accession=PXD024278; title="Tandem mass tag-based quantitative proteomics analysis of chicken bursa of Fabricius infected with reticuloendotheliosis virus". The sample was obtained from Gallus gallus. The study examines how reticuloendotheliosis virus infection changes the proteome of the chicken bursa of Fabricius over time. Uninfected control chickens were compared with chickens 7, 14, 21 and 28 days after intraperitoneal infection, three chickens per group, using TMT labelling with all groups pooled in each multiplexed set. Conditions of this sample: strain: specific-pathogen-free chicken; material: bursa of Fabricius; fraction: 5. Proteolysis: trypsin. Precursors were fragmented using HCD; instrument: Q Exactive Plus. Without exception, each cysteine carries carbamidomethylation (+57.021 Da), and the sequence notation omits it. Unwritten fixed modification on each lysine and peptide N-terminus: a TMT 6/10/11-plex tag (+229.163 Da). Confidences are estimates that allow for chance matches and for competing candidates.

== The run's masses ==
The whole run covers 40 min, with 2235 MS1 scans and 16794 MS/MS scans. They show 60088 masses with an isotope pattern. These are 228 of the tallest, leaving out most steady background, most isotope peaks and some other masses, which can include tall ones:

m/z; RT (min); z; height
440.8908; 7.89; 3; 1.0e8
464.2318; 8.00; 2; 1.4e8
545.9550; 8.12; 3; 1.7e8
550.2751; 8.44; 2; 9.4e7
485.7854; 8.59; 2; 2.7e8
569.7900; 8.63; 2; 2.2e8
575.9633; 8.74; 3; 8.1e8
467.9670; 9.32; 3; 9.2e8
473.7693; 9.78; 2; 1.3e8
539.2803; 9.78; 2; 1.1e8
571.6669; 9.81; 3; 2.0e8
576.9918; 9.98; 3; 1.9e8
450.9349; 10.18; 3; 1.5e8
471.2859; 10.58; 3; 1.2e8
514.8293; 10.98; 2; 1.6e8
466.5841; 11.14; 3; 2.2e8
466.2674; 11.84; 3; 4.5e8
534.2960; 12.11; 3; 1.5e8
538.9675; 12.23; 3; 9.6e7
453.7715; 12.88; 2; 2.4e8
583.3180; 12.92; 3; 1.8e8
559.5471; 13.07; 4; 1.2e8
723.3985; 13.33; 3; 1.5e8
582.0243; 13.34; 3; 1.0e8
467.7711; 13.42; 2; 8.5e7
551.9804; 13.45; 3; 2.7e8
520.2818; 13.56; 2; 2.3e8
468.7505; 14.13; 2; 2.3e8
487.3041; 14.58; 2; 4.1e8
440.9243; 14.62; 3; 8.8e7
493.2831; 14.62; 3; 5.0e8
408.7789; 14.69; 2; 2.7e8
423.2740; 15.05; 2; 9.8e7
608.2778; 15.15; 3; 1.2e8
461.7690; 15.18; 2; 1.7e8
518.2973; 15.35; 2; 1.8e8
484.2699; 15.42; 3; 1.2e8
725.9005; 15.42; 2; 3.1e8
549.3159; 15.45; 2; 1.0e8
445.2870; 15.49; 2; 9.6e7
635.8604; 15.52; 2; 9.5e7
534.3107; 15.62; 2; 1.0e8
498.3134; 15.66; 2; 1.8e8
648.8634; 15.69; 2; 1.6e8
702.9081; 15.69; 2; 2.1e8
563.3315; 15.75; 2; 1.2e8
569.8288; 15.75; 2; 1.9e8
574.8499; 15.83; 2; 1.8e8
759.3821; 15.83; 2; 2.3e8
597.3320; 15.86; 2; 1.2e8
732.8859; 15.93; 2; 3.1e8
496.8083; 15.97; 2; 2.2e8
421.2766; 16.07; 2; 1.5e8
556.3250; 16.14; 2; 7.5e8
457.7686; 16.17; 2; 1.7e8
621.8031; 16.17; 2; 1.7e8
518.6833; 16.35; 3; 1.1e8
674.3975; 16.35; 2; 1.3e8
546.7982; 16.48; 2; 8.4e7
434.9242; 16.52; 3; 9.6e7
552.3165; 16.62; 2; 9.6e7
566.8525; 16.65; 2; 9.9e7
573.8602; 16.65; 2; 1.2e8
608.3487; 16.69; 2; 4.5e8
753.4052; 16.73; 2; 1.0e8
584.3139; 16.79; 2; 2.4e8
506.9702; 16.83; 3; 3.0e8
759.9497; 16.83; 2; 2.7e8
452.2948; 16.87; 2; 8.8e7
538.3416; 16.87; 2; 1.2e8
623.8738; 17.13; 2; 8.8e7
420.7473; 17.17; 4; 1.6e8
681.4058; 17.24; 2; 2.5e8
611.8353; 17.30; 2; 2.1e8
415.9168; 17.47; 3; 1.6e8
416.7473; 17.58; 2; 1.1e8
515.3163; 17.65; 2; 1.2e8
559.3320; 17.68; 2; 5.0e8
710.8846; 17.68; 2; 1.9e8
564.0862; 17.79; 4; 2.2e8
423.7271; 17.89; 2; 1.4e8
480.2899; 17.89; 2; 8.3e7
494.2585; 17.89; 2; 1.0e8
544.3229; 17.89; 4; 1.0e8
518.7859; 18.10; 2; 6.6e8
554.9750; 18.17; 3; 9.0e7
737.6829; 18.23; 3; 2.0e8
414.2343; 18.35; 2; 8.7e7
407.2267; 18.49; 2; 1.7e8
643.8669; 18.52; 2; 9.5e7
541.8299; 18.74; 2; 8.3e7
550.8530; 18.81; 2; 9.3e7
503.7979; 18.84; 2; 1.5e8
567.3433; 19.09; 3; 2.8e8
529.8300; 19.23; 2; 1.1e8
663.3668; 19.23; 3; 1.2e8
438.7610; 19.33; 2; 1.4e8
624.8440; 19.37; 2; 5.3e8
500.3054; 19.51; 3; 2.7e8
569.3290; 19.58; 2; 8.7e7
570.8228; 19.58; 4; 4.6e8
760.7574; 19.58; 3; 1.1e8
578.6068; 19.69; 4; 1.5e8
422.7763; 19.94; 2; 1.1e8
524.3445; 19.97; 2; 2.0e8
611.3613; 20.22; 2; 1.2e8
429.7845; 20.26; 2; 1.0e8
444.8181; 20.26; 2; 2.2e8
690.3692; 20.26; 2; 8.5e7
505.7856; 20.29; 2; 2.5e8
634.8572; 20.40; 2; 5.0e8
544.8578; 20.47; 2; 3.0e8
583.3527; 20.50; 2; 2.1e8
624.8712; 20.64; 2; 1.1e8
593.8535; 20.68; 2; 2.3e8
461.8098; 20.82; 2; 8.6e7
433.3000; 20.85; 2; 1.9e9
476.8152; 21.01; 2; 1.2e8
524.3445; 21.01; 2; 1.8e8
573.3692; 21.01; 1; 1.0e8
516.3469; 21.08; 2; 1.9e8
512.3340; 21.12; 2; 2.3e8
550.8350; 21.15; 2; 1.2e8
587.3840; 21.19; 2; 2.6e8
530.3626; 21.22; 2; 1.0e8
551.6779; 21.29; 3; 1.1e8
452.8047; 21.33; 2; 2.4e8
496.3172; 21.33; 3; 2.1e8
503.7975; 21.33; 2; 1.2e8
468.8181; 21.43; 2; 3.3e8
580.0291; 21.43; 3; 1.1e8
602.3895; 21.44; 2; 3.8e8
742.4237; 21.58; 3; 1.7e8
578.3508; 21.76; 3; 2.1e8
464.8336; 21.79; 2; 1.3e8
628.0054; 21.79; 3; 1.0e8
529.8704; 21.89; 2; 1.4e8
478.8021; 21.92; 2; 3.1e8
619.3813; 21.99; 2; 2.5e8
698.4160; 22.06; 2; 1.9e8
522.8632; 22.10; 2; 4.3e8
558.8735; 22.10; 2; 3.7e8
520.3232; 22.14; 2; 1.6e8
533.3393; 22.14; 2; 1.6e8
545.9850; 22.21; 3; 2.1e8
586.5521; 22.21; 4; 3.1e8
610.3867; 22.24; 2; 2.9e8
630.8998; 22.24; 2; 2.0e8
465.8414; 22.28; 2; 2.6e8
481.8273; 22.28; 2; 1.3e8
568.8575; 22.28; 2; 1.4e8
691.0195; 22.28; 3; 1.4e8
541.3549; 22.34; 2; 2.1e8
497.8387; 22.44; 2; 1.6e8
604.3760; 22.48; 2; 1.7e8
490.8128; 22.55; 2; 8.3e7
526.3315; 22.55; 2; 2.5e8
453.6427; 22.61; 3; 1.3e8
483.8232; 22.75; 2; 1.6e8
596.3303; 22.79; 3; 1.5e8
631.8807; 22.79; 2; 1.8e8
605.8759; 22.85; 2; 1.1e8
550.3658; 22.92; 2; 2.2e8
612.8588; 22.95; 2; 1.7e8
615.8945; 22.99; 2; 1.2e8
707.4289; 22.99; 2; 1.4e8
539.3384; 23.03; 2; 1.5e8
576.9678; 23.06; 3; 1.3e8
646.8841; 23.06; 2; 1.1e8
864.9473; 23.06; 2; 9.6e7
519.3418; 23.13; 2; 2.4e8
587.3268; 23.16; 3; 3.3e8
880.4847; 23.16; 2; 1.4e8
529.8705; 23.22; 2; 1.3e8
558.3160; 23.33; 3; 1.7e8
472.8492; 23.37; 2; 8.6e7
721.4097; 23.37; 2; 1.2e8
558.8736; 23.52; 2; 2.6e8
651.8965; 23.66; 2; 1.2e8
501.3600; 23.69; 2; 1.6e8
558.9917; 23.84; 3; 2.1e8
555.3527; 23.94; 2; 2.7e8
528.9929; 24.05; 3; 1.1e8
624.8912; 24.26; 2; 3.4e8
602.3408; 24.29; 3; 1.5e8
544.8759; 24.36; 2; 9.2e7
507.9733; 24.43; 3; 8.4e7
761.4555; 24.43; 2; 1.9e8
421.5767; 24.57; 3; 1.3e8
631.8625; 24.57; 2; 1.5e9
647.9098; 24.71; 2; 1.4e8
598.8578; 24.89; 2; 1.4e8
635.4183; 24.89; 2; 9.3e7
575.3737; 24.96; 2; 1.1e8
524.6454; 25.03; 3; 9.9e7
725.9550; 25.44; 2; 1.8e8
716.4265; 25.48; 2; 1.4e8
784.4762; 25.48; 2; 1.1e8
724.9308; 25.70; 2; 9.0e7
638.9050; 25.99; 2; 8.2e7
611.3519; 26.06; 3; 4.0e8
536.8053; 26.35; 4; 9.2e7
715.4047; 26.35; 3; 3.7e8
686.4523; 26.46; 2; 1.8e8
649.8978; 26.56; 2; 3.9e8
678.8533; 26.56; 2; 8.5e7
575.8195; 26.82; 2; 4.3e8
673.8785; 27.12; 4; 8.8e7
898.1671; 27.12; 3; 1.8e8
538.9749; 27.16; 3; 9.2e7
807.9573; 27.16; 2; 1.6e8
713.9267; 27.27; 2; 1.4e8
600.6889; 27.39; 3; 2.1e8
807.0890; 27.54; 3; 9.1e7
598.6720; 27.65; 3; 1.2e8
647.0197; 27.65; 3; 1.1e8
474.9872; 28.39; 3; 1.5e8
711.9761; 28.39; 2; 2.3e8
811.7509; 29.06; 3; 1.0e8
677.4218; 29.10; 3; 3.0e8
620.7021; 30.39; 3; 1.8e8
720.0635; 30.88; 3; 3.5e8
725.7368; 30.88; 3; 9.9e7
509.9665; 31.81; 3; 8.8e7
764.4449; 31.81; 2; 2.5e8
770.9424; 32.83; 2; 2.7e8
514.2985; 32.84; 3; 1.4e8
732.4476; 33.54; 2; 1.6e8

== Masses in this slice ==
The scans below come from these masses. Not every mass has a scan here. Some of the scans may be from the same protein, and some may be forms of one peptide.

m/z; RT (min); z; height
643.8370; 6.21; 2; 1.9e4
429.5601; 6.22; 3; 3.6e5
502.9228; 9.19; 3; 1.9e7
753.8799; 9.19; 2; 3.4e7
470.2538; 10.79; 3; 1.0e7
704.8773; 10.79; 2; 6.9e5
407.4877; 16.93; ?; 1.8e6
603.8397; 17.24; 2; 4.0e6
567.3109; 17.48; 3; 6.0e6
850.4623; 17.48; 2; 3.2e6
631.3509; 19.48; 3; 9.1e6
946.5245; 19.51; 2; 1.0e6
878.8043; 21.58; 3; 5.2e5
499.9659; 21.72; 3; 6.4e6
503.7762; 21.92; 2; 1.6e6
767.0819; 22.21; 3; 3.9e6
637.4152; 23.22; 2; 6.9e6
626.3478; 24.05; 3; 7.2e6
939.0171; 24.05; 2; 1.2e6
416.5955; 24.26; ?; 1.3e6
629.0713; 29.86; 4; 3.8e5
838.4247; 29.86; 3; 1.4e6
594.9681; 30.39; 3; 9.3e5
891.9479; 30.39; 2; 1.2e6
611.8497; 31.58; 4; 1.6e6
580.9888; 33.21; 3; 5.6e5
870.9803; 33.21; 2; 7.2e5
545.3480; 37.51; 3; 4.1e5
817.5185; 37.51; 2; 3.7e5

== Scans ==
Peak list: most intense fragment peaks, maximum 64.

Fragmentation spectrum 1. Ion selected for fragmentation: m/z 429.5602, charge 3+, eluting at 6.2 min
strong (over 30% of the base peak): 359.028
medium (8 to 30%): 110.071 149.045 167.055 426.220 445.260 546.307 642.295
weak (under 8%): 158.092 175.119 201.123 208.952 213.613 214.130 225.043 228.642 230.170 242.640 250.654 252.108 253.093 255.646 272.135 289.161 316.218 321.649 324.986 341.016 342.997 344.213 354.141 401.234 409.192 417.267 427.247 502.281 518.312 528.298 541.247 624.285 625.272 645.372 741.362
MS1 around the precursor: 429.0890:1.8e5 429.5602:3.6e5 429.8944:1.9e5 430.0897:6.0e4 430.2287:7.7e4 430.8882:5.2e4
Labelled peaks: 175.119 -> y1 +R; 289.161 -> y2 +N; 426.220 -> y3 +H; 213.613 -> y3²⁺; 541.247 -> y4 +D; 642.295 -> y5 +T; 321.649 -> y5²⁺; 741.362 -> y6 +V; 344.213 -> b1 +N; 445.260 -> b2 +T; 546.307 -> b3 +T; 645.372 -> b4 +V; 158.092 -> y1-NH3; 272.135 -> y2-NH3; 409.192 -> y3-NH3; 624.285 -> y5-H2O; 625.272 -> y5-NH3; 427.247 -> b2-H2O; 528.298 -> b3-H2O; 316.218 -> a1; 417.267 -> a2; 518.312 -> a3; 354.141 -> internal-TDH; 110.071 -> H immonium; 230.170 -> intact tag
Proposed peptide: NTTVTDHNR
Conf.: almost certain, 99%
Also possible: none in contention
Source protein: C-type lectin domain containing 16A (CLEC16A, A0A8V0ZA80)

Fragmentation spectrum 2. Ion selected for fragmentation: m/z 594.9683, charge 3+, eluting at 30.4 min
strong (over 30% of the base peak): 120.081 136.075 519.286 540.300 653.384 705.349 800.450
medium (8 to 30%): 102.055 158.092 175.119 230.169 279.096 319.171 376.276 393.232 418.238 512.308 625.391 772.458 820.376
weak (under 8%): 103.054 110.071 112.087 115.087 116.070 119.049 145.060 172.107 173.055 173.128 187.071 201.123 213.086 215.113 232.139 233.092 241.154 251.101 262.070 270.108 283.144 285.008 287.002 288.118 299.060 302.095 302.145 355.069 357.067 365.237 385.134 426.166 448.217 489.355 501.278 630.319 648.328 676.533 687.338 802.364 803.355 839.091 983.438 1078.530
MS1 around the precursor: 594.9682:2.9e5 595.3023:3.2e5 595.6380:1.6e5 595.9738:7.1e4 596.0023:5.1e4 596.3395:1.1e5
Labelled peaks: 175.119 -> y1 +R; 232.139 -> y2 +G; 319.171 -> y3 +S; 418.238 -> y4 +V; 519.286 -> y5 +T; 648.328 -> y6 +E; 705.349 -> y7 +G; 820.376 -> y8 +D; 983.438 -> y9 +Y; 393.232 -> b1 +Y; 540.300 -> b2 +F; 653.384 -> b3 +L; 800.450 -> b4 +F; 1078.530 -> b6 +YD; 158.092 -> y1-NH3; 215.113 -> y2-NH3; 302.145 -> y3-NH3; 501.278 -> y5-H2O; 630.319 -> y6-H2O; 687.338 -> y7-H2O; 802.364 -> y8-H2O; 803.355 -> y8-NH3; 365.237 -> a1; 512.308 -> a2; 625.391 -> a3; 772.458 -> a4; 145.060 -> internal-SG; 173.055 -> internal-DG; 173.128 -> internal-TV-CO; 187.071 -> internal-GE; 201.123 -> internal-TV; 251.101 -> internal-YD-CO; 270.108 -> internal-GET-H2O; 279.096 -> internal-YD; 288.118 -> internal-GET; 302.095 -> internal-DGE; 426.166 -> internal-FYD; 102.055 -> E immonium; 112.087 -> R-NH3 immonium; 120.081 -> F immonium; 136.075 -> Y immonium; 230.169 -> intact tag
Proposed peptide: YFLFYDGETVSGR
Conf.: almost certain, 99%
Also possible: none in contention
Source protein: VPS26 retromer complex component B (VPS26B, F1NPH4)

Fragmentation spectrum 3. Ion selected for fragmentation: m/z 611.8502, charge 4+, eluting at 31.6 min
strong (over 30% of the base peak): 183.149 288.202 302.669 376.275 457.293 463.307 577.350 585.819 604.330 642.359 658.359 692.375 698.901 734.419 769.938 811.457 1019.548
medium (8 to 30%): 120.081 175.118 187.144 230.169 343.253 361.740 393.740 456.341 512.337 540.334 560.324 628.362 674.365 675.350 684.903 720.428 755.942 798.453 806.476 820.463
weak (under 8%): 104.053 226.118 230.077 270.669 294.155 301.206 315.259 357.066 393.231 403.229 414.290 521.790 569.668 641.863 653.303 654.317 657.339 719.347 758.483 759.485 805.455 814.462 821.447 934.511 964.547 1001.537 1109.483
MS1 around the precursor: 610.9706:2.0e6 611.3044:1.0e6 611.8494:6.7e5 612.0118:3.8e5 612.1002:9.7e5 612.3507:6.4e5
Labelled peaks: 376.275 -> y1 +K; 463.307 -> y2 +S; 577.350 -> y3 +N; 692.375 -> y4 +D; 805.455 -> y5 +I; 403.229 -> y5²⁺; 301.206 -> b1 +A; 414.290 -> b2 +I; 658.359 -> b4 +ED; 521.790 -> b7²⁺ +LRD; 585.819 -> b8²⁺ +Q; 642.359 -> b9²⁺ +I; 698.901 -> b10²⁺ +L; 734.419 -> b11²⁺ +A; 769.938 -> b12²⁺ +A; 820.463 -> b13²⁺ +T; 934.511 -> b15²⁺ +ID; 560.324 -> y3-NH3; 674.365 -> y4-H2O; 675.350 -> y4-NH3; 811.457 -> b13-H2O²⁺; 230.077 -> internal-DN; 230.169 -> intact tag
Proposed peptide: AIEDLRDQILAATIDNSK
Conf.: almost certain, 99%
Also possible: none in contention
Source protein: Keratin, type I cytoskeletal 19 (KRT19, O93256) (or a close relative)

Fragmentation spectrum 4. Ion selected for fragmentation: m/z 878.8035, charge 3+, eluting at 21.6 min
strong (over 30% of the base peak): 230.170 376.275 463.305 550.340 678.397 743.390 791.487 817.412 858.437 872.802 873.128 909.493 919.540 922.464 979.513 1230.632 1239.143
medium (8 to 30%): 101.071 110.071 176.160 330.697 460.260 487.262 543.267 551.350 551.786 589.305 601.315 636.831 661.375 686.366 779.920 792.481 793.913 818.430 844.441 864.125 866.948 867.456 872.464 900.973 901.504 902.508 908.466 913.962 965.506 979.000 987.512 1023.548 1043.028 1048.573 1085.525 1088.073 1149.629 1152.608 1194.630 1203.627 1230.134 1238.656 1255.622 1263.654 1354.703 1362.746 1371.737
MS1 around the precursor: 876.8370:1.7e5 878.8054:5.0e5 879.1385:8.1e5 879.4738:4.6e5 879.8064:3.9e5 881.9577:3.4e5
Labelled peaks: 376.275 -> y1 +K; 463.305 -> y2 +S; 550.340 -> y3 +S; 678.397 -> y4 +Q; 791.487 -> y5 +L; 919.540 -> y6 +Q; 1048.573 -> y7 +E; 1149.629 -> y8 +T; 1263.654 -> y9 +N; 1362.746 -> y10 +V; 909.493 -> y14²⁺; 1023.548 -> y16²⁺ +LN(+0.98); 1088.073 -> y17²⁺ +E; 1152.608 -> y18²⁺ +E; 460.260 -> b2 +TE; 589.305 -> b3 +E; 817.412 -> b5 +LN(+0.98); 487.262 -> b6²⁺ +R; 551.786 -> b7²⁺ +E; 601.315 -> b8²⁺ +V; 636.831 -> b9²⁺ +A; 1371.737 -> b10 +V; 686.366 -> b10²⁺; 743.390 -> b11²⁺ +N; 793.913 -> b12²⁺ +T; 858.437 -> b13²⁺ +E; 922.464 -> b14²⁺ +Q; 979.000 -> b15²⁺ +L; 1043.028 -> b16²⁺ +Q; 661.375 -> y4-NH3; 330.697 -> y4-H2O²⁺; 902.508 -> y6-NH3; 900.973 -> y14-NH3²⁺; 1085.525 -> b7-NH3; 543.267 -> b7-NH3²⁺; 1255.622 -> b9-NH3; 1354.703 -> b10-NH3; 913.962 -> b14-NH3²⁺; 872.802 -> parent-H2O³⁺; 873.128 -> parent-NH3³⁺; 101.071 -> Q immonium; 230.170 -> intact tag
Proposed peptide: TEELN(+0.98)REVAVNTEQLQSSK
Conf.: almost certain, 99%
Also possible: none in contention
Source protein: a variant or close relative of Keratin, type I cytoskeletal 19 (KRT19, O93256)

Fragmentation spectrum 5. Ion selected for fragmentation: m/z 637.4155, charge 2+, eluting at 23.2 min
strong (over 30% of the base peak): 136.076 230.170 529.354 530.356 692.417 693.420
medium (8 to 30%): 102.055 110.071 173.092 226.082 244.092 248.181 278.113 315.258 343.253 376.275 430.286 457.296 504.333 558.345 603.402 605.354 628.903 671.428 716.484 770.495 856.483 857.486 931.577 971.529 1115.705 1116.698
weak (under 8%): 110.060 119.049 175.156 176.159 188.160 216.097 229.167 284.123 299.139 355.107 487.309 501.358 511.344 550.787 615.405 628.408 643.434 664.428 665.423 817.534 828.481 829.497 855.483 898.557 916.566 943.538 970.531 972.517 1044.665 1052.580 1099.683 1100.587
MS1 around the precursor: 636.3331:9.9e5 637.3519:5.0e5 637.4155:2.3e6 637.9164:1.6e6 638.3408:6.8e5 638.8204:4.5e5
Labelled peaks: 376.275 -> y1 +K; 504.333 -> y2 +Q; 603.402 -> y3 +V; 716.484 -> y4 +L; 817.534 -> y5 +T; 931.577 -> y6 +N; 343.253 -> b1 +L; 457.296 -> b2 +N; 558.345 -> b3 +T; 671.428 -> b4 +L; 770.495 -> b5 +V; 898.557 -> b6 +Q; 487.309 -> y2-NH3; 315.258 -> a1; 643.434 -> a4; 628.408 -> parent-H2O²⁺; 628.903 -> parent-NH3²⁺; 230.170 -> intact tag
Proposed peptide: LNTLVQK
Conf.: almost certain, 99%
Also possible: none in contention
Source protein: DNA helicase (V9GW36)

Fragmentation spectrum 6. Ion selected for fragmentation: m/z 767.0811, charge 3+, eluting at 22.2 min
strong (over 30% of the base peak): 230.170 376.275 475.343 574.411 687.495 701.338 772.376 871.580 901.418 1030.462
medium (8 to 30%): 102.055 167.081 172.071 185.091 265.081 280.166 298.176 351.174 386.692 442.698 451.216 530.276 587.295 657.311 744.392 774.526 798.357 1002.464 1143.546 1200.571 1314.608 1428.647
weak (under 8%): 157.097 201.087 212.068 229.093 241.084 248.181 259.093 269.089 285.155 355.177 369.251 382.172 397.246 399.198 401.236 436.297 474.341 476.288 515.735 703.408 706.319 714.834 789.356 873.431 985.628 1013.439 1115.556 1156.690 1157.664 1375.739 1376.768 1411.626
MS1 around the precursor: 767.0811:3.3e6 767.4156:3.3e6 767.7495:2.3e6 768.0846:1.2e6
Labelled peaks: 376.275 -> y1 +K; 475.343 -> y2 +V; 574.411 -> y3 +V; 687.495 -> y4 +L; 774.526 -> y5 +S; 871.580 -> y6 +P; 436.297 -> y6²⁺; 985.628 -> y7 +N; 1156.690 -> y9 +GN; 401.236 -> b3 +GGG; 530.276 -> b4 +E; 587.295 -> b5 +G; 701.338 -> b6 +N; 772.376 -> b7 +A; 901.418 -> b8 +E; 1030.462 -> b9 +E; 1143.546 -> b10 +L; 1200.571 -> b11 +G; 1314.608 -> b12 +N; 1428.647 -> b13 +N; 1013.439 -> b9-NH3; 1411.626 -> b13-NH3; 1002.464 -> a9; 1115.556 -> a10; 157.097 -> internal-PS-CO; 167.081 -> internal-PS-H2O; 172.071 -> internal-GN; 185.091 -> internal-PS; 201.087 -> internal-AE; 229.093 -> internal-NN; 259.093 -> internal-EE; 280.166 -> internal-PSL-H2O; 285.155 -> internal-LGN; 298.176 -> internal-PSL; 397.246 -> internal-PSLV; 399.198 -> internal-LGNN; 102.055 -> E immonium; 230.170 -> intact tag
Proposed peptide: GGGEGNAEELGNNPSLVVK
Conf.: almost certain, 99%
Also possible: none in contention
Source protein: DNA helicase (V9GW36)

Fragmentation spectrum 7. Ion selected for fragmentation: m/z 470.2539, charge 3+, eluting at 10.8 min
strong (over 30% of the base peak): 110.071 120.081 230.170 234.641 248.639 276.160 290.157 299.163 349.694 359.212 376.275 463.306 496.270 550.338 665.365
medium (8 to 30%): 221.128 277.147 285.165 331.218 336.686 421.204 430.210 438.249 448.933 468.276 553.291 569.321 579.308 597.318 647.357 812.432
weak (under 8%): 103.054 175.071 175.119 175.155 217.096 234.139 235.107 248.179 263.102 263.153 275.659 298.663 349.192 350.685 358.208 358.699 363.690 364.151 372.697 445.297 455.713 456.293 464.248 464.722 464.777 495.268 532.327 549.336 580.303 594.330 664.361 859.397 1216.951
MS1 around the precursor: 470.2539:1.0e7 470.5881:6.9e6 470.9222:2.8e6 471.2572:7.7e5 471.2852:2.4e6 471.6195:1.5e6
Labelled peaks: 376.275 -> y1 +K; 463.306 -> y2 +S; 550.338 -> y3 +S; 665.365 -> y4 +D; 812.432 -> y5 +F; 359.212 -> b1 +E; 496.270 -> b2 +H; 248.639 -> b2²⁺; 597.318 -> b3 +T; 299.163 -> b3²⁺; 372.697 -> b4²⁺ +F; 430.210 -> b5²⁺ +D; 445.297 -> y2-H2O; 532.327 -> y3-H2O; 647.357 -> y4-H2O; 579.308 -> b3-H2O; 290.157 -> b3-H2O²⁺; 363.690 -> b4-H2O²⁺; 421.204 -> b5-H2O²⁺; 464.722 -> b6-H2O²⁺; 331.218 -> a1; 468.276 -> a2; 569.321 -> a3; 464.248 -> parent-H2O³⁺; 175.071 -> internal-SS; 235.107 -> internal-FD-CO; 263.102 -> internal-FD; 364.151 -> internal-TFD; 110.071 -> H immonium; 120.081 -> F immonium; 230.170 -> intact tag
Proposed peptide: EHTFDSSK
Conf.: almost certain, 99%
Also possible: none in contention
Source protein: DNA helicase (V9GW36)

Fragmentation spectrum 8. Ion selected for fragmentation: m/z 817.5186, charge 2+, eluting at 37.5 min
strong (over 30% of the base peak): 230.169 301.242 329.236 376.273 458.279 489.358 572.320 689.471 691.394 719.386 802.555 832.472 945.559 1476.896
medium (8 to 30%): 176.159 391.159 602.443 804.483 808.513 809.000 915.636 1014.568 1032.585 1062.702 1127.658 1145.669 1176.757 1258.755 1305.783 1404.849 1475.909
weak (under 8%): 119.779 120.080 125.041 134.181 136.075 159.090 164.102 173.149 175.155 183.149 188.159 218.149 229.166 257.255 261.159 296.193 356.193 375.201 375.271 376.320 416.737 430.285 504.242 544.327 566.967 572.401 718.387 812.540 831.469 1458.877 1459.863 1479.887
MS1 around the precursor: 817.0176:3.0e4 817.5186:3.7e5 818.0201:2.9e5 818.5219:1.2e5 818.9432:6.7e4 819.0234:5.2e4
Labelled peaks: 376.273 -> y1 +K; 489.358 -> y2 +I; 602.443 -> y3 +L; 689.471 -> y4 +S; 802.555 -> y5 +I; 915.636 -> y6 +I; 1062.702 -> y7 +F; 1176.757 -> y8 +N; 1305.783 -> y9 +E; 329.236 -> b1 +V; 458.279 -> b2 +E; 572.320 -> b3 +N; 719.386 -> b4 +F; 832.472 -> b5 +I; 945.559 -> b6 +I; 1032.585 -> b7 +S; 1145.669 -> b8 +L; 1258.755 -> b9 +I; 1014.568 -> b7-H2O; 1127.658 -> b8-H2O; 301.242 -> a1; 430.285 -> a2; 544.327 -> a3; 691.394 -> a4; 808.513 -> parent-H2O²⁺; 809.000 -> parent-NH3²⁺; 261.159 -> internal-FI; 375.201 -> internal-NFI; 391.159 -> internal-ENF; 504.242 -> internal-ENFI; 120.080 -> F immonium; 230.169 -> intact tag
Proposed peptide: VENFIISLIK
Conf.: almost certain, 99%
Also possible: none in contention
Source protein: Inositol-1-monophosphatase (IMPA1, A0A8V0XJA5)

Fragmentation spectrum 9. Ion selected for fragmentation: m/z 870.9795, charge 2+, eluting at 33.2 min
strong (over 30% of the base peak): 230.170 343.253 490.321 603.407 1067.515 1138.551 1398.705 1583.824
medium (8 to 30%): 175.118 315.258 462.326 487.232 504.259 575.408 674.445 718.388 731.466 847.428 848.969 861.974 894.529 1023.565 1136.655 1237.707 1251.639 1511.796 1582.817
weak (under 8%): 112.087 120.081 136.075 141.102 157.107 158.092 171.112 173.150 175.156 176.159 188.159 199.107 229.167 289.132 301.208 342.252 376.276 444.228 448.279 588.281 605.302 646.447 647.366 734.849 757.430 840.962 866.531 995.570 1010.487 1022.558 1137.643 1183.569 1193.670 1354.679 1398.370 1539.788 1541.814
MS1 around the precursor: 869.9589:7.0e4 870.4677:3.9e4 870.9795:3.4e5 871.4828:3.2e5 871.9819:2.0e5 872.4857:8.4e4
Labelled peaks: 175.118 -> y1 +R; 504.259 -> y4 +PTM; 605.302 -> y5 +T; 718.388 -> y6 +L; 847.428 -> y7 +E; 1010.487 -> y8 +Y; 1067.515 -> y9 +G; 1138.551 -> y10 +A; 1251.639 -> y11 +L; 1398.705 -> y12 +F; 343.253 -> b1 +L; 490.321 -> b2 +F; 603.407 -> b3 +L; 674.445 -> b4 +A; 731.466 -> b5 +G; 894.529 -> b6 +Y; 1023.565 -> b7 +E; 1136.655 -> b8 +L; 1237.707 -> b9 +T; 157.107 -> y1-H2O; 158.092 -> y1-NH3; 289.132 -> y2-NH3; 487.232 -> y4-NH3; 588.281 -> y5-NH3; 315.258 -> a1; 462.326 -> a2; 575.408 -> a3; 646.447 -> a4; 866.531 -> a6; 995.570 -> a7; 861.974 -> parent-H2O²⁺; 171.112 -> internal-TP-CO; 199.107 -> internal-TP; 112.087 -> R-NH3 immonium; 120.081 -> F immonium; 136.075 -> Y immonium; 230.170 -> intact tag
Proposed peptide: LFLAGYELTPTMR
Conf.: almost certain, 99%
Also possible: none in contention
Source protein: VPS26 retromer complex component B (VPS26B, F1NPH4)

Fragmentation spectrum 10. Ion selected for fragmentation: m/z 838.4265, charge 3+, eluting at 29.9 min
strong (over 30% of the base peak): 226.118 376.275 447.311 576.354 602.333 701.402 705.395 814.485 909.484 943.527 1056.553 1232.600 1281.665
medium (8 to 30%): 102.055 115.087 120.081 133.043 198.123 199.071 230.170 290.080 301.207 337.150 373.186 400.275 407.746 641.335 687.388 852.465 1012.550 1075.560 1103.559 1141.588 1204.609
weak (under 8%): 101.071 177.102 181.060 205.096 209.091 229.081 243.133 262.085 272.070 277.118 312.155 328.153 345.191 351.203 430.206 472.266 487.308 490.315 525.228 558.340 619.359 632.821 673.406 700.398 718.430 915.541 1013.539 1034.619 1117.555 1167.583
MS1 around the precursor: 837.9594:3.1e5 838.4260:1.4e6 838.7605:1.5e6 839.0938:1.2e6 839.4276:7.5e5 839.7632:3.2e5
Labelled peaks: 376.275 -> y1 +K; 447.311 -> y2 +A; 576.354 -> y3 +E; 705.395 -> y4 +E; 852.465 -> y5 +F; 909.484 -> y6 +G; 1056.553 -> y7 +F; 1281.665 -> y9 +PQ; 641.335 -> y9²⁺; 301.207 -> b1 +A; 400.275 -> b2 +V; 487.308 -> b3 +S; 602.333 -> b4 +D; 701.402 -> b5 +V; 814.485 -> b6 +L; 943.527 -> b7 +E; 1103.559 -> b8 +C; 1232.600 -> b9 +E; 558.340 -> y3-H2O; 687.388 -> y4-H2O; 1167.583 -> y8-NH3; 632.821 -> y9-NH3²⁺; 673.406 -> a5; 1075.560 -> a8; 1204.609 -> a9; 177.102 -> internal-FG-CO; 198.123 -> internal-PQ-CO; 205.096 -> internal-FG; 226.118 -> internal-PQ; 243.133 -> internal-LE; 262.085 -> internal-EC-CO; 272.070 -> internal-EC-H2O; 277.118 -> internal-FE; 290.080 -> internal-EC; 373.186 -> internal-PQF; 430.206 -> internal-PQFG; 101.071 -> Q immonium; 102.055 -> E immonium; 120.081 -> F immonium; 133.043 -> C(cam) immonium; 230.170 -> intact tag
Proposed peptide: AVSDVLECEPQFGFEEAK
Conf.: almost certain, 99%
Also possible: none in contention
Source protein: 4'-phosphopantetheine phosphatase (PANK4, A0A8V0Z4N5)

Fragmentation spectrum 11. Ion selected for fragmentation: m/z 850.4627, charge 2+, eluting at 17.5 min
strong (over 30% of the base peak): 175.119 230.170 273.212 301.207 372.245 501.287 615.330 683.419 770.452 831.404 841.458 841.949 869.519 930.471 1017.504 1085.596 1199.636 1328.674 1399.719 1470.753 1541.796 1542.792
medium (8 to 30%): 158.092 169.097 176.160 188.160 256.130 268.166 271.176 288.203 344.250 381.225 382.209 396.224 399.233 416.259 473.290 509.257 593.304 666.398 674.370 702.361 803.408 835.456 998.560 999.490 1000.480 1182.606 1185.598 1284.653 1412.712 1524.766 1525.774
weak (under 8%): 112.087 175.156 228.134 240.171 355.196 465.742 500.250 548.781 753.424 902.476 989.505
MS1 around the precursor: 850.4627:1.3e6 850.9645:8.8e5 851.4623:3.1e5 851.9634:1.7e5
Labelled peaks: 175.119 -> y1 +R; 288.203 -> y2 +L; 416.259 -> y3 +Q; 683.419 -> y6 +PAV; 770.452 -> y7 +S; 869.519 -> y8 +V; 998.560 -> y9 +E; 1085.596 -> y10 +S; 1199.636 -> y11 +N; 1328.674 -> y12 +E; 1399.719 -> y13 +A; 301.207 -> b1 +A; 372.245 -> b2 +A; 501.287 -> b3 +E; 615.330 -> b4 +N; 702.361 -> b5 +S; 831.404 -> b6 +E; 930.471 -> b7 +V; 1017.504 -> b8 +S; 1185.598 -> b10 +PA; 1284.653 -> b11 +V; 1412.712 -> b12 +Q; 158.092 -> y1-NH3; 271.176 -> y2-NH3; 399.233 -> y3-NH3; 666.398 -> y6-NH3; 753.424 -> y7-NH3; 1182.606 -> y11-NH3; 999.490 -> b8-H2O; 1000.480 -> b8-NH3; 273.212 -> a1; 344.250 -> a2; 473.290 -> a3; 674.370 -> a5; 803.408 -> a6; 902.476 -> a7; 989.505 -> a8; 841.458 -> parent-H2O²⁺; 841.949 -> parent-NH3²⁺; 169.097 -> internal-PA; 228.134 -> internal-VQ; 256.130 -> internal-SPA; 268.166 -> internal-PAV; 355.196 -> internal-VSPA; 396.224 -> internal-PAVQ; 112.087 -> R-NH3 immonium; 230.170 -> intact tag
Proposed peptide: AAENSEVSPAVQLR
Conf.: almost certain, 99%
Also possible: none in contention
Source protein: DNA helicase (V9GW36)

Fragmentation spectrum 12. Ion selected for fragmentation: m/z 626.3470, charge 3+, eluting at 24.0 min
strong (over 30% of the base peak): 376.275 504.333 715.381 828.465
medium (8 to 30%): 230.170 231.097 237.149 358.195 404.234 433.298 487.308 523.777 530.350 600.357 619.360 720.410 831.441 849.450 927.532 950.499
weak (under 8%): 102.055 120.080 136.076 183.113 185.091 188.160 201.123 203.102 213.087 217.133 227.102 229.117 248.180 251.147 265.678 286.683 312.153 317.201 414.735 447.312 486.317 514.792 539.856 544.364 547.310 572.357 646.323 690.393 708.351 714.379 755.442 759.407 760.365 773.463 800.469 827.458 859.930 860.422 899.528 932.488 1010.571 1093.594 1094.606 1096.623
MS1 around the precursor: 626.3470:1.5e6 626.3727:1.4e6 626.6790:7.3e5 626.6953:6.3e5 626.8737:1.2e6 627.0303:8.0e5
Labelled peaks: 376.275 -> y1 +K; 504.333 -> y2 +Q; 619.360 -> y3 +D; 720.410 -> y4 +T; 849.450 -> y5 +E; 950.499 -> y6 +T; 317.201 -> b1 +S; 404.234 -> b2 +S; 600.357 -> b4 +PV; 715.381 -> b5 +D; 828.465 -> b6 +L; 927.532 -> b7 +V; 487.308 -> y2-NH3; 831.441 -> y5-H2O; 932.488 -> y6-H2O; 1010.571 -> b8-H2O; 572.357 -> a4; 800.469 -> a6; 183.113 -> internal-VT-H2O; 185.091 -> internal-SP; 201.123 -> internal-VT; 203.102 -> internal-TE-CO; 213.087 -> internal-TE-H2O; 229.117 -> internal-DL; 231.097 -> internal-TE; 312.153 -> internal-PVD; 102.055 -> E immonium; 230.170 -> intact tag
Proposed peptide: SSPVDLVTETDQK
Conf.: almost certain, 99%
Also possible: none in contention
Source protein: Inositol-1-monophosphatase (IMPA1, A0A8V0XJA5)

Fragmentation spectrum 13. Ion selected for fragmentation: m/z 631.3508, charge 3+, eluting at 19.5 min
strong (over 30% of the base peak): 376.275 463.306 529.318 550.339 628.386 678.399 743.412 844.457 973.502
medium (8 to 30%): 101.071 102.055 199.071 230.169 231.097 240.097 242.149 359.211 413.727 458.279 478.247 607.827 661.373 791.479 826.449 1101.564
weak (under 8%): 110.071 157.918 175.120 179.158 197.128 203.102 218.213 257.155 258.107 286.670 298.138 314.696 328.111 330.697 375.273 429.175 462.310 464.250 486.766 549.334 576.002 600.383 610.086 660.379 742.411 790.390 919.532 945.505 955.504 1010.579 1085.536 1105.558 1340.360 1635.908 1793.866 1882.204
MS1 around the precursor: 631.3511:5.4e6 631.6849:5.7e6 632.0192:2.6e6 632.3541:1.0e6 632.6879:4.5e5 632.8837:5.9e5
Relative to scan 4, the neutral mass is about 742.36 Da lighter. Recurring here: scan 4's y1, y2, y3, y4, y5 and y6.
Labelled peaks: 376.275 -> y1 +K; 463.306 -> y2 +S; 550.339 -> y3 +S; 678.399 -> y4 +Q; 791.479 -> y5 +L; 919.532 -> y6 +Q; 359.211 -> b1 +E; 458.279 -> b2 +V; 529.318 -> b3 +A; 628.386 -> b4 +V; 743.412 -> b5 +N(+0.98); 844.457 -> b6 +T; 973.502 -> b7 +E; 1101.564 -> b8 +Q; 660.379 -> y4-H2O; 661.373 -> y4-NH3; 330.697 -> y4-H2O²⁺; 826.449 -> b6-H2O; 945.505 -> a7; 203.102 -> internal-TE-CO; 231.097 -> internal-TE; 240.097 -> internal-EQ-H2O; 242.149 -> internal-QL; 258.107 -> internal-EQ; 101.071 -> Q immonium; 102.055 -> E immonium; 230.169 -> intact tag
Proposed peptide: EVAVN(+0.98)TEQLQSSK
Conf.: almost certain, 99%
Also possible: none in contention
Source protein: a variant or close relative of Keratin, type I cytoskeletal 19 (KRT19, O93256)

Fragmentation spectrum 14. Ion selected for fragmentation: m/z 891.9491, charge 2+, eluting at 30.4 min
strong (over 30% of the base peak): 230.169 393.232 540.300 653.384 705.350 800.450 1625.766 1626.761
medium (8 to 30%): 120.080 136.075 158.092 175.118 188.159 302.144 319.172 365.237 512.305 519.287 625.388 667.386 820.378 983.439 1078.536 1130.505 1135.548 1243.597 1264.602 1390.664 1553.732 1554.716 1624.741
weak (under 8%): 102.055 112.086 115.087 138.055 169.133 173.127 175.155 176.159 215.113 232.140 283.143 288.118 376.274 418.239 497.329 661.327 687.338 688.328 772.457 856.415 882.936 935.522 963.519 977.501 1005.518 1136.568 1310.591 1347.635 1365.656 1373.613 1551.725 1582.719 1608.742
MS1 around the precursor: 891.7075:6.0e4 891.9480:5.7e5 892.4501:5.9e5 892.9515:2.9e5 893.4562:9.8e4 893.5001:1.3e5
Same neutral mass as scan 2, at another charge and at about the same time. Recurring here: scan 2's y1, y2, y3, y4, y5, y7, y8 and y9.
Labelled peaks: 175.118 -> y1 +R; 232.140 -> y2 +G; 319.172 -> y3 +S; 418.239 -> y4 +V; 519.287 -> y5 +T; 705.350 -> y7 +GE; 820.378 -> y8 +D; 983.439 -> y9 +Y; 1130.505 -> y10 +F; 1243.597 -> y11 +L; 1390.664 -> y12 +F; 393.232 -> b1 +Y; 540.300 -> b2 +F; 653.384 -> b3 +L; 800.450 -> b4 +F; 963.519 -> b5 +Y; 1078.536 -> b6 +D; 1264.602 -> b8 +GE; 1365.656 -> b9 +T; 158.092 -> y1-NH3; 215.113 -> y2-NH3; 302.144 -> y3-NH3; 687.338 -> y7-H2O; 688.328 -> y7-NH3; 1347.635 -> b9-H2O; 365.237 -> a1; 512.305 -> a2; 625.388 -> a3; 772.457 -> a4; 935.522 -> a5; 882.936 -> parent-H2O²⁺; 288.118 -> internal-GET; 102.055 -> E immonium; 112.086 -> R-NH3 immonium; 120.080 -> F immonium; 136.075 -> Y immonium; 230.169 -> intact tag
Proposed peptide: YFLFYDGETVSGR
Conf.: almost certain, 99%
Also possible: none in contention
Source protein: VPS26 retromer complex component B (VPS26B, F1NPH4)

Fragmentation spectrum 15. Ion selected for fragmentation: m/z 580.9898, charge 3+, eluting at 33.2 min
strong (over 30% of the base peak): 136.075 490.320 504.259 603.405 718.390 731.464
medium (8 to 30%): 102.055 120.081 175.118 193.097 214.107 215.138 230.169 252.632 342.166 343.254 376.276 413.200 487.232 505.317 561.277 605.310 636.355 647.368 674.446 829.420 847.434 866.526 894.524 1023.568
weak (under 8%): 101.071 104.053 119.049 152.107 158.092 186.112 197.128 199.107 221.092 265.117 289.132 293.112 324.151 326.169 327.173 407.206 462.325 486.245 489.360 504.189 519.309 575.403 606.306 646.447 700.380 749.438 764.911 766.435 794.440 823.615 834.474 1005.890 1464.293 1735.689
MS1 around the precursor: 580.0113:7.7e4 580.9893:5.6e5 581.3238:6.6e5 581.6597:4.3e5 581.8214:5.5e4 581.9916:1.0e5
Same neutral mass as scan 9, at another charge and at about the same time. The peaks in common include scan 9's b5, b6, b7, y1, y4, y5, y6 and y7.
Labelled peaks: 175.118 -> y1 +R; 407.206 -> y3 +TM; 504.259 -> y4 +P; 252.632 -> y4²⁺; 605.310 -> y5 +T; 718.390 -> y6 +L; 847.434 -> y7 +E; 343.254 -> b1 +L; 490.320 -> b2 +F; 603.405 -> b3 +L; 674.446 -> b4 +A; 731.464 -> b5 +G; 894.524 -> b6 +Y; 1023.568 -> b7 +E; 158.092 -> y1-NH3; 289.132 -> y2-NH3; 486.245 -> y4-H2O; 487.232 -> y4-NH3; 700.380 -> y6-H2O; 829.420 -> y7-H2O; 462.325 -> a2; 575.403 -> a3; 646.447 -> a4; 866.526 -> a6; 193.097 -> internal-GY-CO; 197.128 -> internal-LT-H2O; 199.107 -> internal-TP; 215.138 -> internal-LT; 221.092 -> internal-GY; 265.117 -> internal-YE-CO; 293.112 -> internal-YE; 102.055 -> E immonium; 104.053 -> M immonium; 120.081 -> F immonium; 136.075 -> Y immonium; 230.169 -> intact tag
Proposed peptide: LFLAGYELTPTMR
Conf.: almost certain, 99%
Also possible: none in contention
Source protein: VPS26 retromer complex component B (VPS26B, F1NPH4)
Probably mixed in: AFAQFLTDEIK [z=3] - 376.276 -> y1; 489.360 -> y2; 519.309 -> b3; 647.368 -> b4; 794.440 -> b5; 834.474 -> y5

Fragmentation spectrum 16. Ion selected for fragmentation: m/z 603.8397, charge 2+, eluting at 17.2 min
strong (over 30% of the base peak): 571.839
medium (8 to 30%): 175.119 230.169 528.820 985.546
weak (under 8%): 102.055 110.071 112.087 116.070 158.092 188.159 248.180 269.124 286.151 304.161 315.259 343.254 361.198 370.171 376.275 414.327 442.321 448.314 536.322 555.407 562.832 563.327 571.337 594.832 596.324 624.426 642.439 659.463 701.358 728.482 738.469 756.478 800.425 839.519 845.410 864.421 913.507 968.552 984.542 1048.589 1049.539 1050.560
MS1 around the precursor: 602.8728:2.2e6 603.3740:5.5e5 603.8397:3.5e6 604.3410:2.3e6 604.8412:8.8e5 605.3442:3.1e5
Labelled peaks: 175.119 -> y1 +R; 304.161 -> y2 +E; 864.421 -> y7; 343.254 -> b1 +I; 442.321 -> b2 +V; 555.407 -> b3 +L; 642.439 -> b4 +S; 756.478 -> b5 +N; 158.092 -> y1-NH3; 286.151 -> y2-H2O; 701.358 -> y6-CH4SO; 800.425 -> y7-CH4SO; 624.426 -> b4-H2O; 738.469 -> b5-H2O; 839.519 -> b6-CH4SO; 315.259 -> a1; 414.327 -> a2; 728.482 -> a5; 571.839 -> parent-CH4SO²⁺; 594.832 -> parent-H2O²⁺; 102.055 -> E immonium; 112.087 -> R-NH3 immonium; 230.169 -> intact tag
Proposed peptide: IVLSNM(+15.99)ER
Conf.: almost certain, 99%
Also possible: none in contention
Source protein: Inositol-1-monophosphatase (IMPA1, A0A8V0XJA5)

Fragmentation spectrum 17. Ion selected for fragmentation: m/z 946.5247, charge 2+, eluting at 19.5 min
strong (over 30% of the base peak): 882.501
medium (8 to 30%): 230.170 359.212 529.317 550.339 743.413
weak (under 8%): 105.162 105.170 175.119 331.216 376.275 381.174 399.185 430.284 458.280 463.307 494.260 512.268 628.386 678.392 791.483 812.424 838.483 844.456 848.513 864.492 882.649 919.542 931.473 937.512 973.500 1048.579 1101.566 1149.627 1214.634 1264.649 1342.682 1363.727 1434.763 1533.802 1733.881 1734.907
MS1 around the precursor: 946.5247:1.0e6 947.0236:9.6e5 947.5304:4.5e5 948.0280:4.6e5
The same neutral mass as scan 13, in a different charge state and at about the same time. Recurring here: scan 13's b7, b8, y1, y2, y3, y4, y5 and y6.
Labelled peaks: 376.275 -> y1 +K; 463.307 -> y2 +S; 550.339 -> y3 +S; 678.392 -> y4 +Q; 791.483 -> y5 +L; 919.542 -> y6 +Q; 1048.579 -> y7 +E; 1149.627 -> y8 +T; 1264.649 -> y9 +N(+0.98); 1363.727 -> y10 +V; 1434.763 -> y11 +A; 359.212 -> b1 +E; 458.280 -> b2 +V; 529.317 -> b3 +A; 628.386 -> b4 +V; 743.413 -> b5 +N(+0.98); 844.456 -> b6 +T; 973.500 -> b7 +E; 1101.566 -> b8 +Q; 1214.634 -> b9 +L; 331.216 -> a1; 430.284 -> a2; 937.512 -> parent-H2O²⁺; 230.170 -> intact tag
Proposed peptide: EVAVN(+0.98)TEQLQSSK
Conf.: almost certain, 99%
Also possible: none in contention
Source protein: a variant or close relative of Keratin, type I cytoskeletal 19 (KRT19, O93256)

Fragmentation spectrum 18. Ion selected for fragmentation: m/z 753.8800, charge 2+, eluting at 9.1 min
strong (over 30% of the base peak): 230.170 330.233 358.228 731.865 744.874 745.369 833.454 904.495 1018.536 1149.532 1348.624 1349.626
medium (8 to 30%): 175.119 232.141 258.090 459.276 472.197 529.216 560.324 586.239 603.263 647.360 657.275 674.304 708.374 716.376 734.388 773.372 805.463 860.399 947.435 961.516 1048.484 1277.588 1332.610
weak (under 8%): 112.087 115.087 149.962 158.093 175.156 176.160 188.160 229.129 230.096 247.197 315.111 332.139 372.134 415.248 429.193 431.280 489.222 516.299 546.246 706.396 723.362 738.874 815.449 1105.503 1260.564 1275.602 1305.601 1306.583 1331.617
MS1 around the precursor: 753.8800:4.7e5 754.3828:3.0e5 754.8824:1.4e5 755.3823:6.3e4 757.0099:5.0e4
Labelled peaks: 175.119 -> y1 +R; 232.141 -> y2 +G; 489.222 -> y4 +PC; 546.246 -> y5 +G; 603.263 -> y6 +G; 674.304 -> y7 +A; 773.372 -> y8 +V; 860.399 -> y9 +S; 947.435 -> y10 +S; 1048.484 -> y11 +T; 1149.532 -> y12 +T; 358.228 -> b1 +Q; 459.276 -> b2 +T; 560.324 -> b3 +T; 647.360 -> b4 +S; 734.388 -> b5 +S; 833.454 -> b6 +V; 904.495 -> b7 +A; 961.516 -> b8 +G; 1018.536 -> b9 +G; 158.093 -> y1-NH3; 472.197 -> y4-NH3; 529.216 -> y5-NH3; 586.239 -> y6-NH3; 657.275 -> y7-NH3; 716.376 -> b5-H2O; 815.449 -> b6-H2O; 330.233 -> a1; 431.280 -> a2; 706.396 -> a5; 805.463 -> a6; 744.874 -> parent-H2O²⁺; 745.369 -> parent-NH3²⁺; 230.096 -> internal-PC-CO; 258.090 -> internal-PC; 315.111 -> internal-GPC; 372.134 -> internal-GGPC; 112.087 -> R-NH3 immonium; 230.170 -> intact tag
Proposed peptide: QTTSSVAGGPCGR
Conf.: almost certain, 99%
Also possible: none in contention
Source protein: Keratin, type I cytoskeletal 19 (KRT19, O93256) (or a close relative)

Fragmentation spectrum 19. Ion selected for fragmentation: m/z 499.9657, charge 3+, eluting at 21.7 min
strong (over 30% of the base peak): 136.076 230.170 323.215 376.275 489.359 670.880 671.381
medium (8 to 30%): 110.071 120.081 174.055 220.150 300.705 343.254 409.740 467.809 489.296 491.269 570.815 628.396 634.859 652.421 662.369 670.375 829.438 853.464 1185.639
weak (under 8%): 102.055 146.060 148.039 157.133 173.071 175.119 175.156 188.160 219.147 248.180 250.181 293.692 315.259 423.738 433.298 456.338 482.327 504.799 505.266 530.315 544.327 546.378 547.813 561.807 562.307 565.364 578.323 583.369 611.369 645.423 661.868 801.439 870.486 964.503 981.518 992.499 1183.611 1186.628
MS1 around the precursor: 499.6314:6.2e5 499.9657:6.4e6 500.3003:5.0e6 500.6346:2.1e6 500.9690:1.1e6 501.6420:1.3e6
Labelled peaks: 376.275 -> y1 +K; 489.359 -> y2 +L; 652.421 -> y3 +Y; 870.486 -> y4 +W(+31.99); 578.323 -> y6²⁺ +RE; 343.254 -> b1 +I; 250.181 -> b2²⁺ +R; 628.396 -> b3 +E; 423.738 -> b4²⁺ +W(+31.99); 505.266 -> b5²⁺ +Y; 561.807 -> b6²⁺ +L; 853.464 -> y4-NH3; 981.518 -> y5-H2O; 491.269 -> y5-H2O²⁺; 482.327 -> b2-NH3; 611.369 -> b3-NH3; 829.438 -> b4-NH3; 992.499 -> b5-NH3; 315.259 -> a1; 102.055 -> E immonium; 136.076 -> Y immonium; 230.170 -> intact tag; 562.307 -> b6²⁺+i
Proposed peptide: IREW(+31.99)YLK
Conf.: highly likely, 90%
Also possible: none in contention
Source protein: Keratin, type I cytoskeletal 19 (KRT19, O93256) (or a close relative)

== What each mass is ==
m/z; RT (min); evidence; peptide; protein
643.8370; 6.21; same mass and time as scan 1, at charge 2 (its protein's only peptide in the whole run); NTTVTDHNR; CLEC16A (rests on one peptide)
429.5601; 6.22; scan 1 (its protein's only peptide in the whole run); NTTVTDHNR; CLEC16A (rests on one peptide)
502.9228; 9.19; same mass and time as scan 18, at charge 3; QTTSSVAGGPCGR; KRT19 (or a close relative)
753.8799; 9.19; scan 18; QTTSSVAGGPCGR; KRT19 (or a close relative)
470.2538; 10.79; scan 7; EHTFDSSK; DNA helicase (V9GW36)
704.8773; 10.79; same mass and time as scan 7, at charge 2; EHTFDSSK; DNA helicase (V9GW36)
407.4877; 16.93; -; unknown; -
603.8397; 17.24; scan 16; IVLSNM(+15.99)ER; IMPA1
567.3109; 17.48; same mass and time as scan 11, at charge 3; AAENSEVSPAVQLR; DNA helicase (V9GW36)
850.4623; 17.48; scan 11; AAENSEVSPAVQLR; DNA helicase (V9GW36)
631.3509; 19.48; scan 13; EVAVN(+0.98)TEQLQSSK; a variant or close relative of KRT19
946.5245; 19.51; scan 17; EVAVN(+0.98)TEQLQSSK; a variant or close relative of KRT19
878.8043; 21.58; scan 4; TEELN(+0.98)REVAVNTEQLQSSK; a variant or close relative of KRT19
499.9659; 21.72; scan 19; IREW(+31.99)YLK; KRT19 (or a close relative)
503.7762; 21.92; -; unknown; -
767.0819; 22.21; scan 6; GGGEGNAEELGNNPSLVVK; DNA helicase (V9GW36)
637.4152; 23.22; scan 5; LNTLVQK; DNA helicase (V9GW36)
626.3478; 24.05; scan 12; SSPVDLVTETDQK; IMPA1
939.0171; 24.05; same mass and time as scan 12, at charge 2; SSPVDLVTETDQK; IMPA1
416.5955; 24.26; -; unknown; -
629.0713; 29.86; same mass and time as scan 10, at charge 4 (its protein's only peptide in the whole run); AVSDVLECEPQFGFEEAK; PANK4 (rests on one peptide)
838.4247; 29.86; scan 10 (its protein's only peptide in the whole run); AVSDVLECEPQFGFEEAK; PANK4 (rests on one peptide)
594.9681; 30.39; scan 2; YFLFYDGETVSGR; VPS26B
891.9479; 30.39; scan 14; YFLFYDGETVSGR; VPS26B
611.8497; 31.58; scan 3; AIEDLRDQILAATIDNSK; KRT19 (or a close relative)
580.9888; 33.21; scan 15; LFLAGYELTPTMR; VPS26B
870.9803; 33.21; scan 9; LFLAGYELTPTMR; VPS26B
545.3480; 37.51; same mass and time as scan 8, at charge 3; VENFIISLIK; IMPA1
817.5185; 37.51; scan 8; VENFIISLIK; IMPA1

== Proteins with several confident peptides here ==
- Scans 2, 9, 14 and 15: 2 peptides of VPS26 retromer complex component B (VPS26B, F1NPH4). These scans cover residues 37-49 and 248-260 of its 336 residues.
- Scans 3, 4, 13, 17, 18 and 19: 5 peptides of Keratin, type I cytoskeletal 19 (KRT19, O93256) or of its close relatives.
- Scans 5, 6, 7 and 11: 4 peptides of DNA helicase (V9GW36). These scans cover residues 11-17, 377-390, 970-977 and 1893-1911 of its 2420 residues.
- Scans 8, 12 and 16: 3 peptides of Inositol-1-monophosphatase (IMPA1, A0A8V0XJA5). These scans cover residues 67-89 and 204-211 of its 308 residues.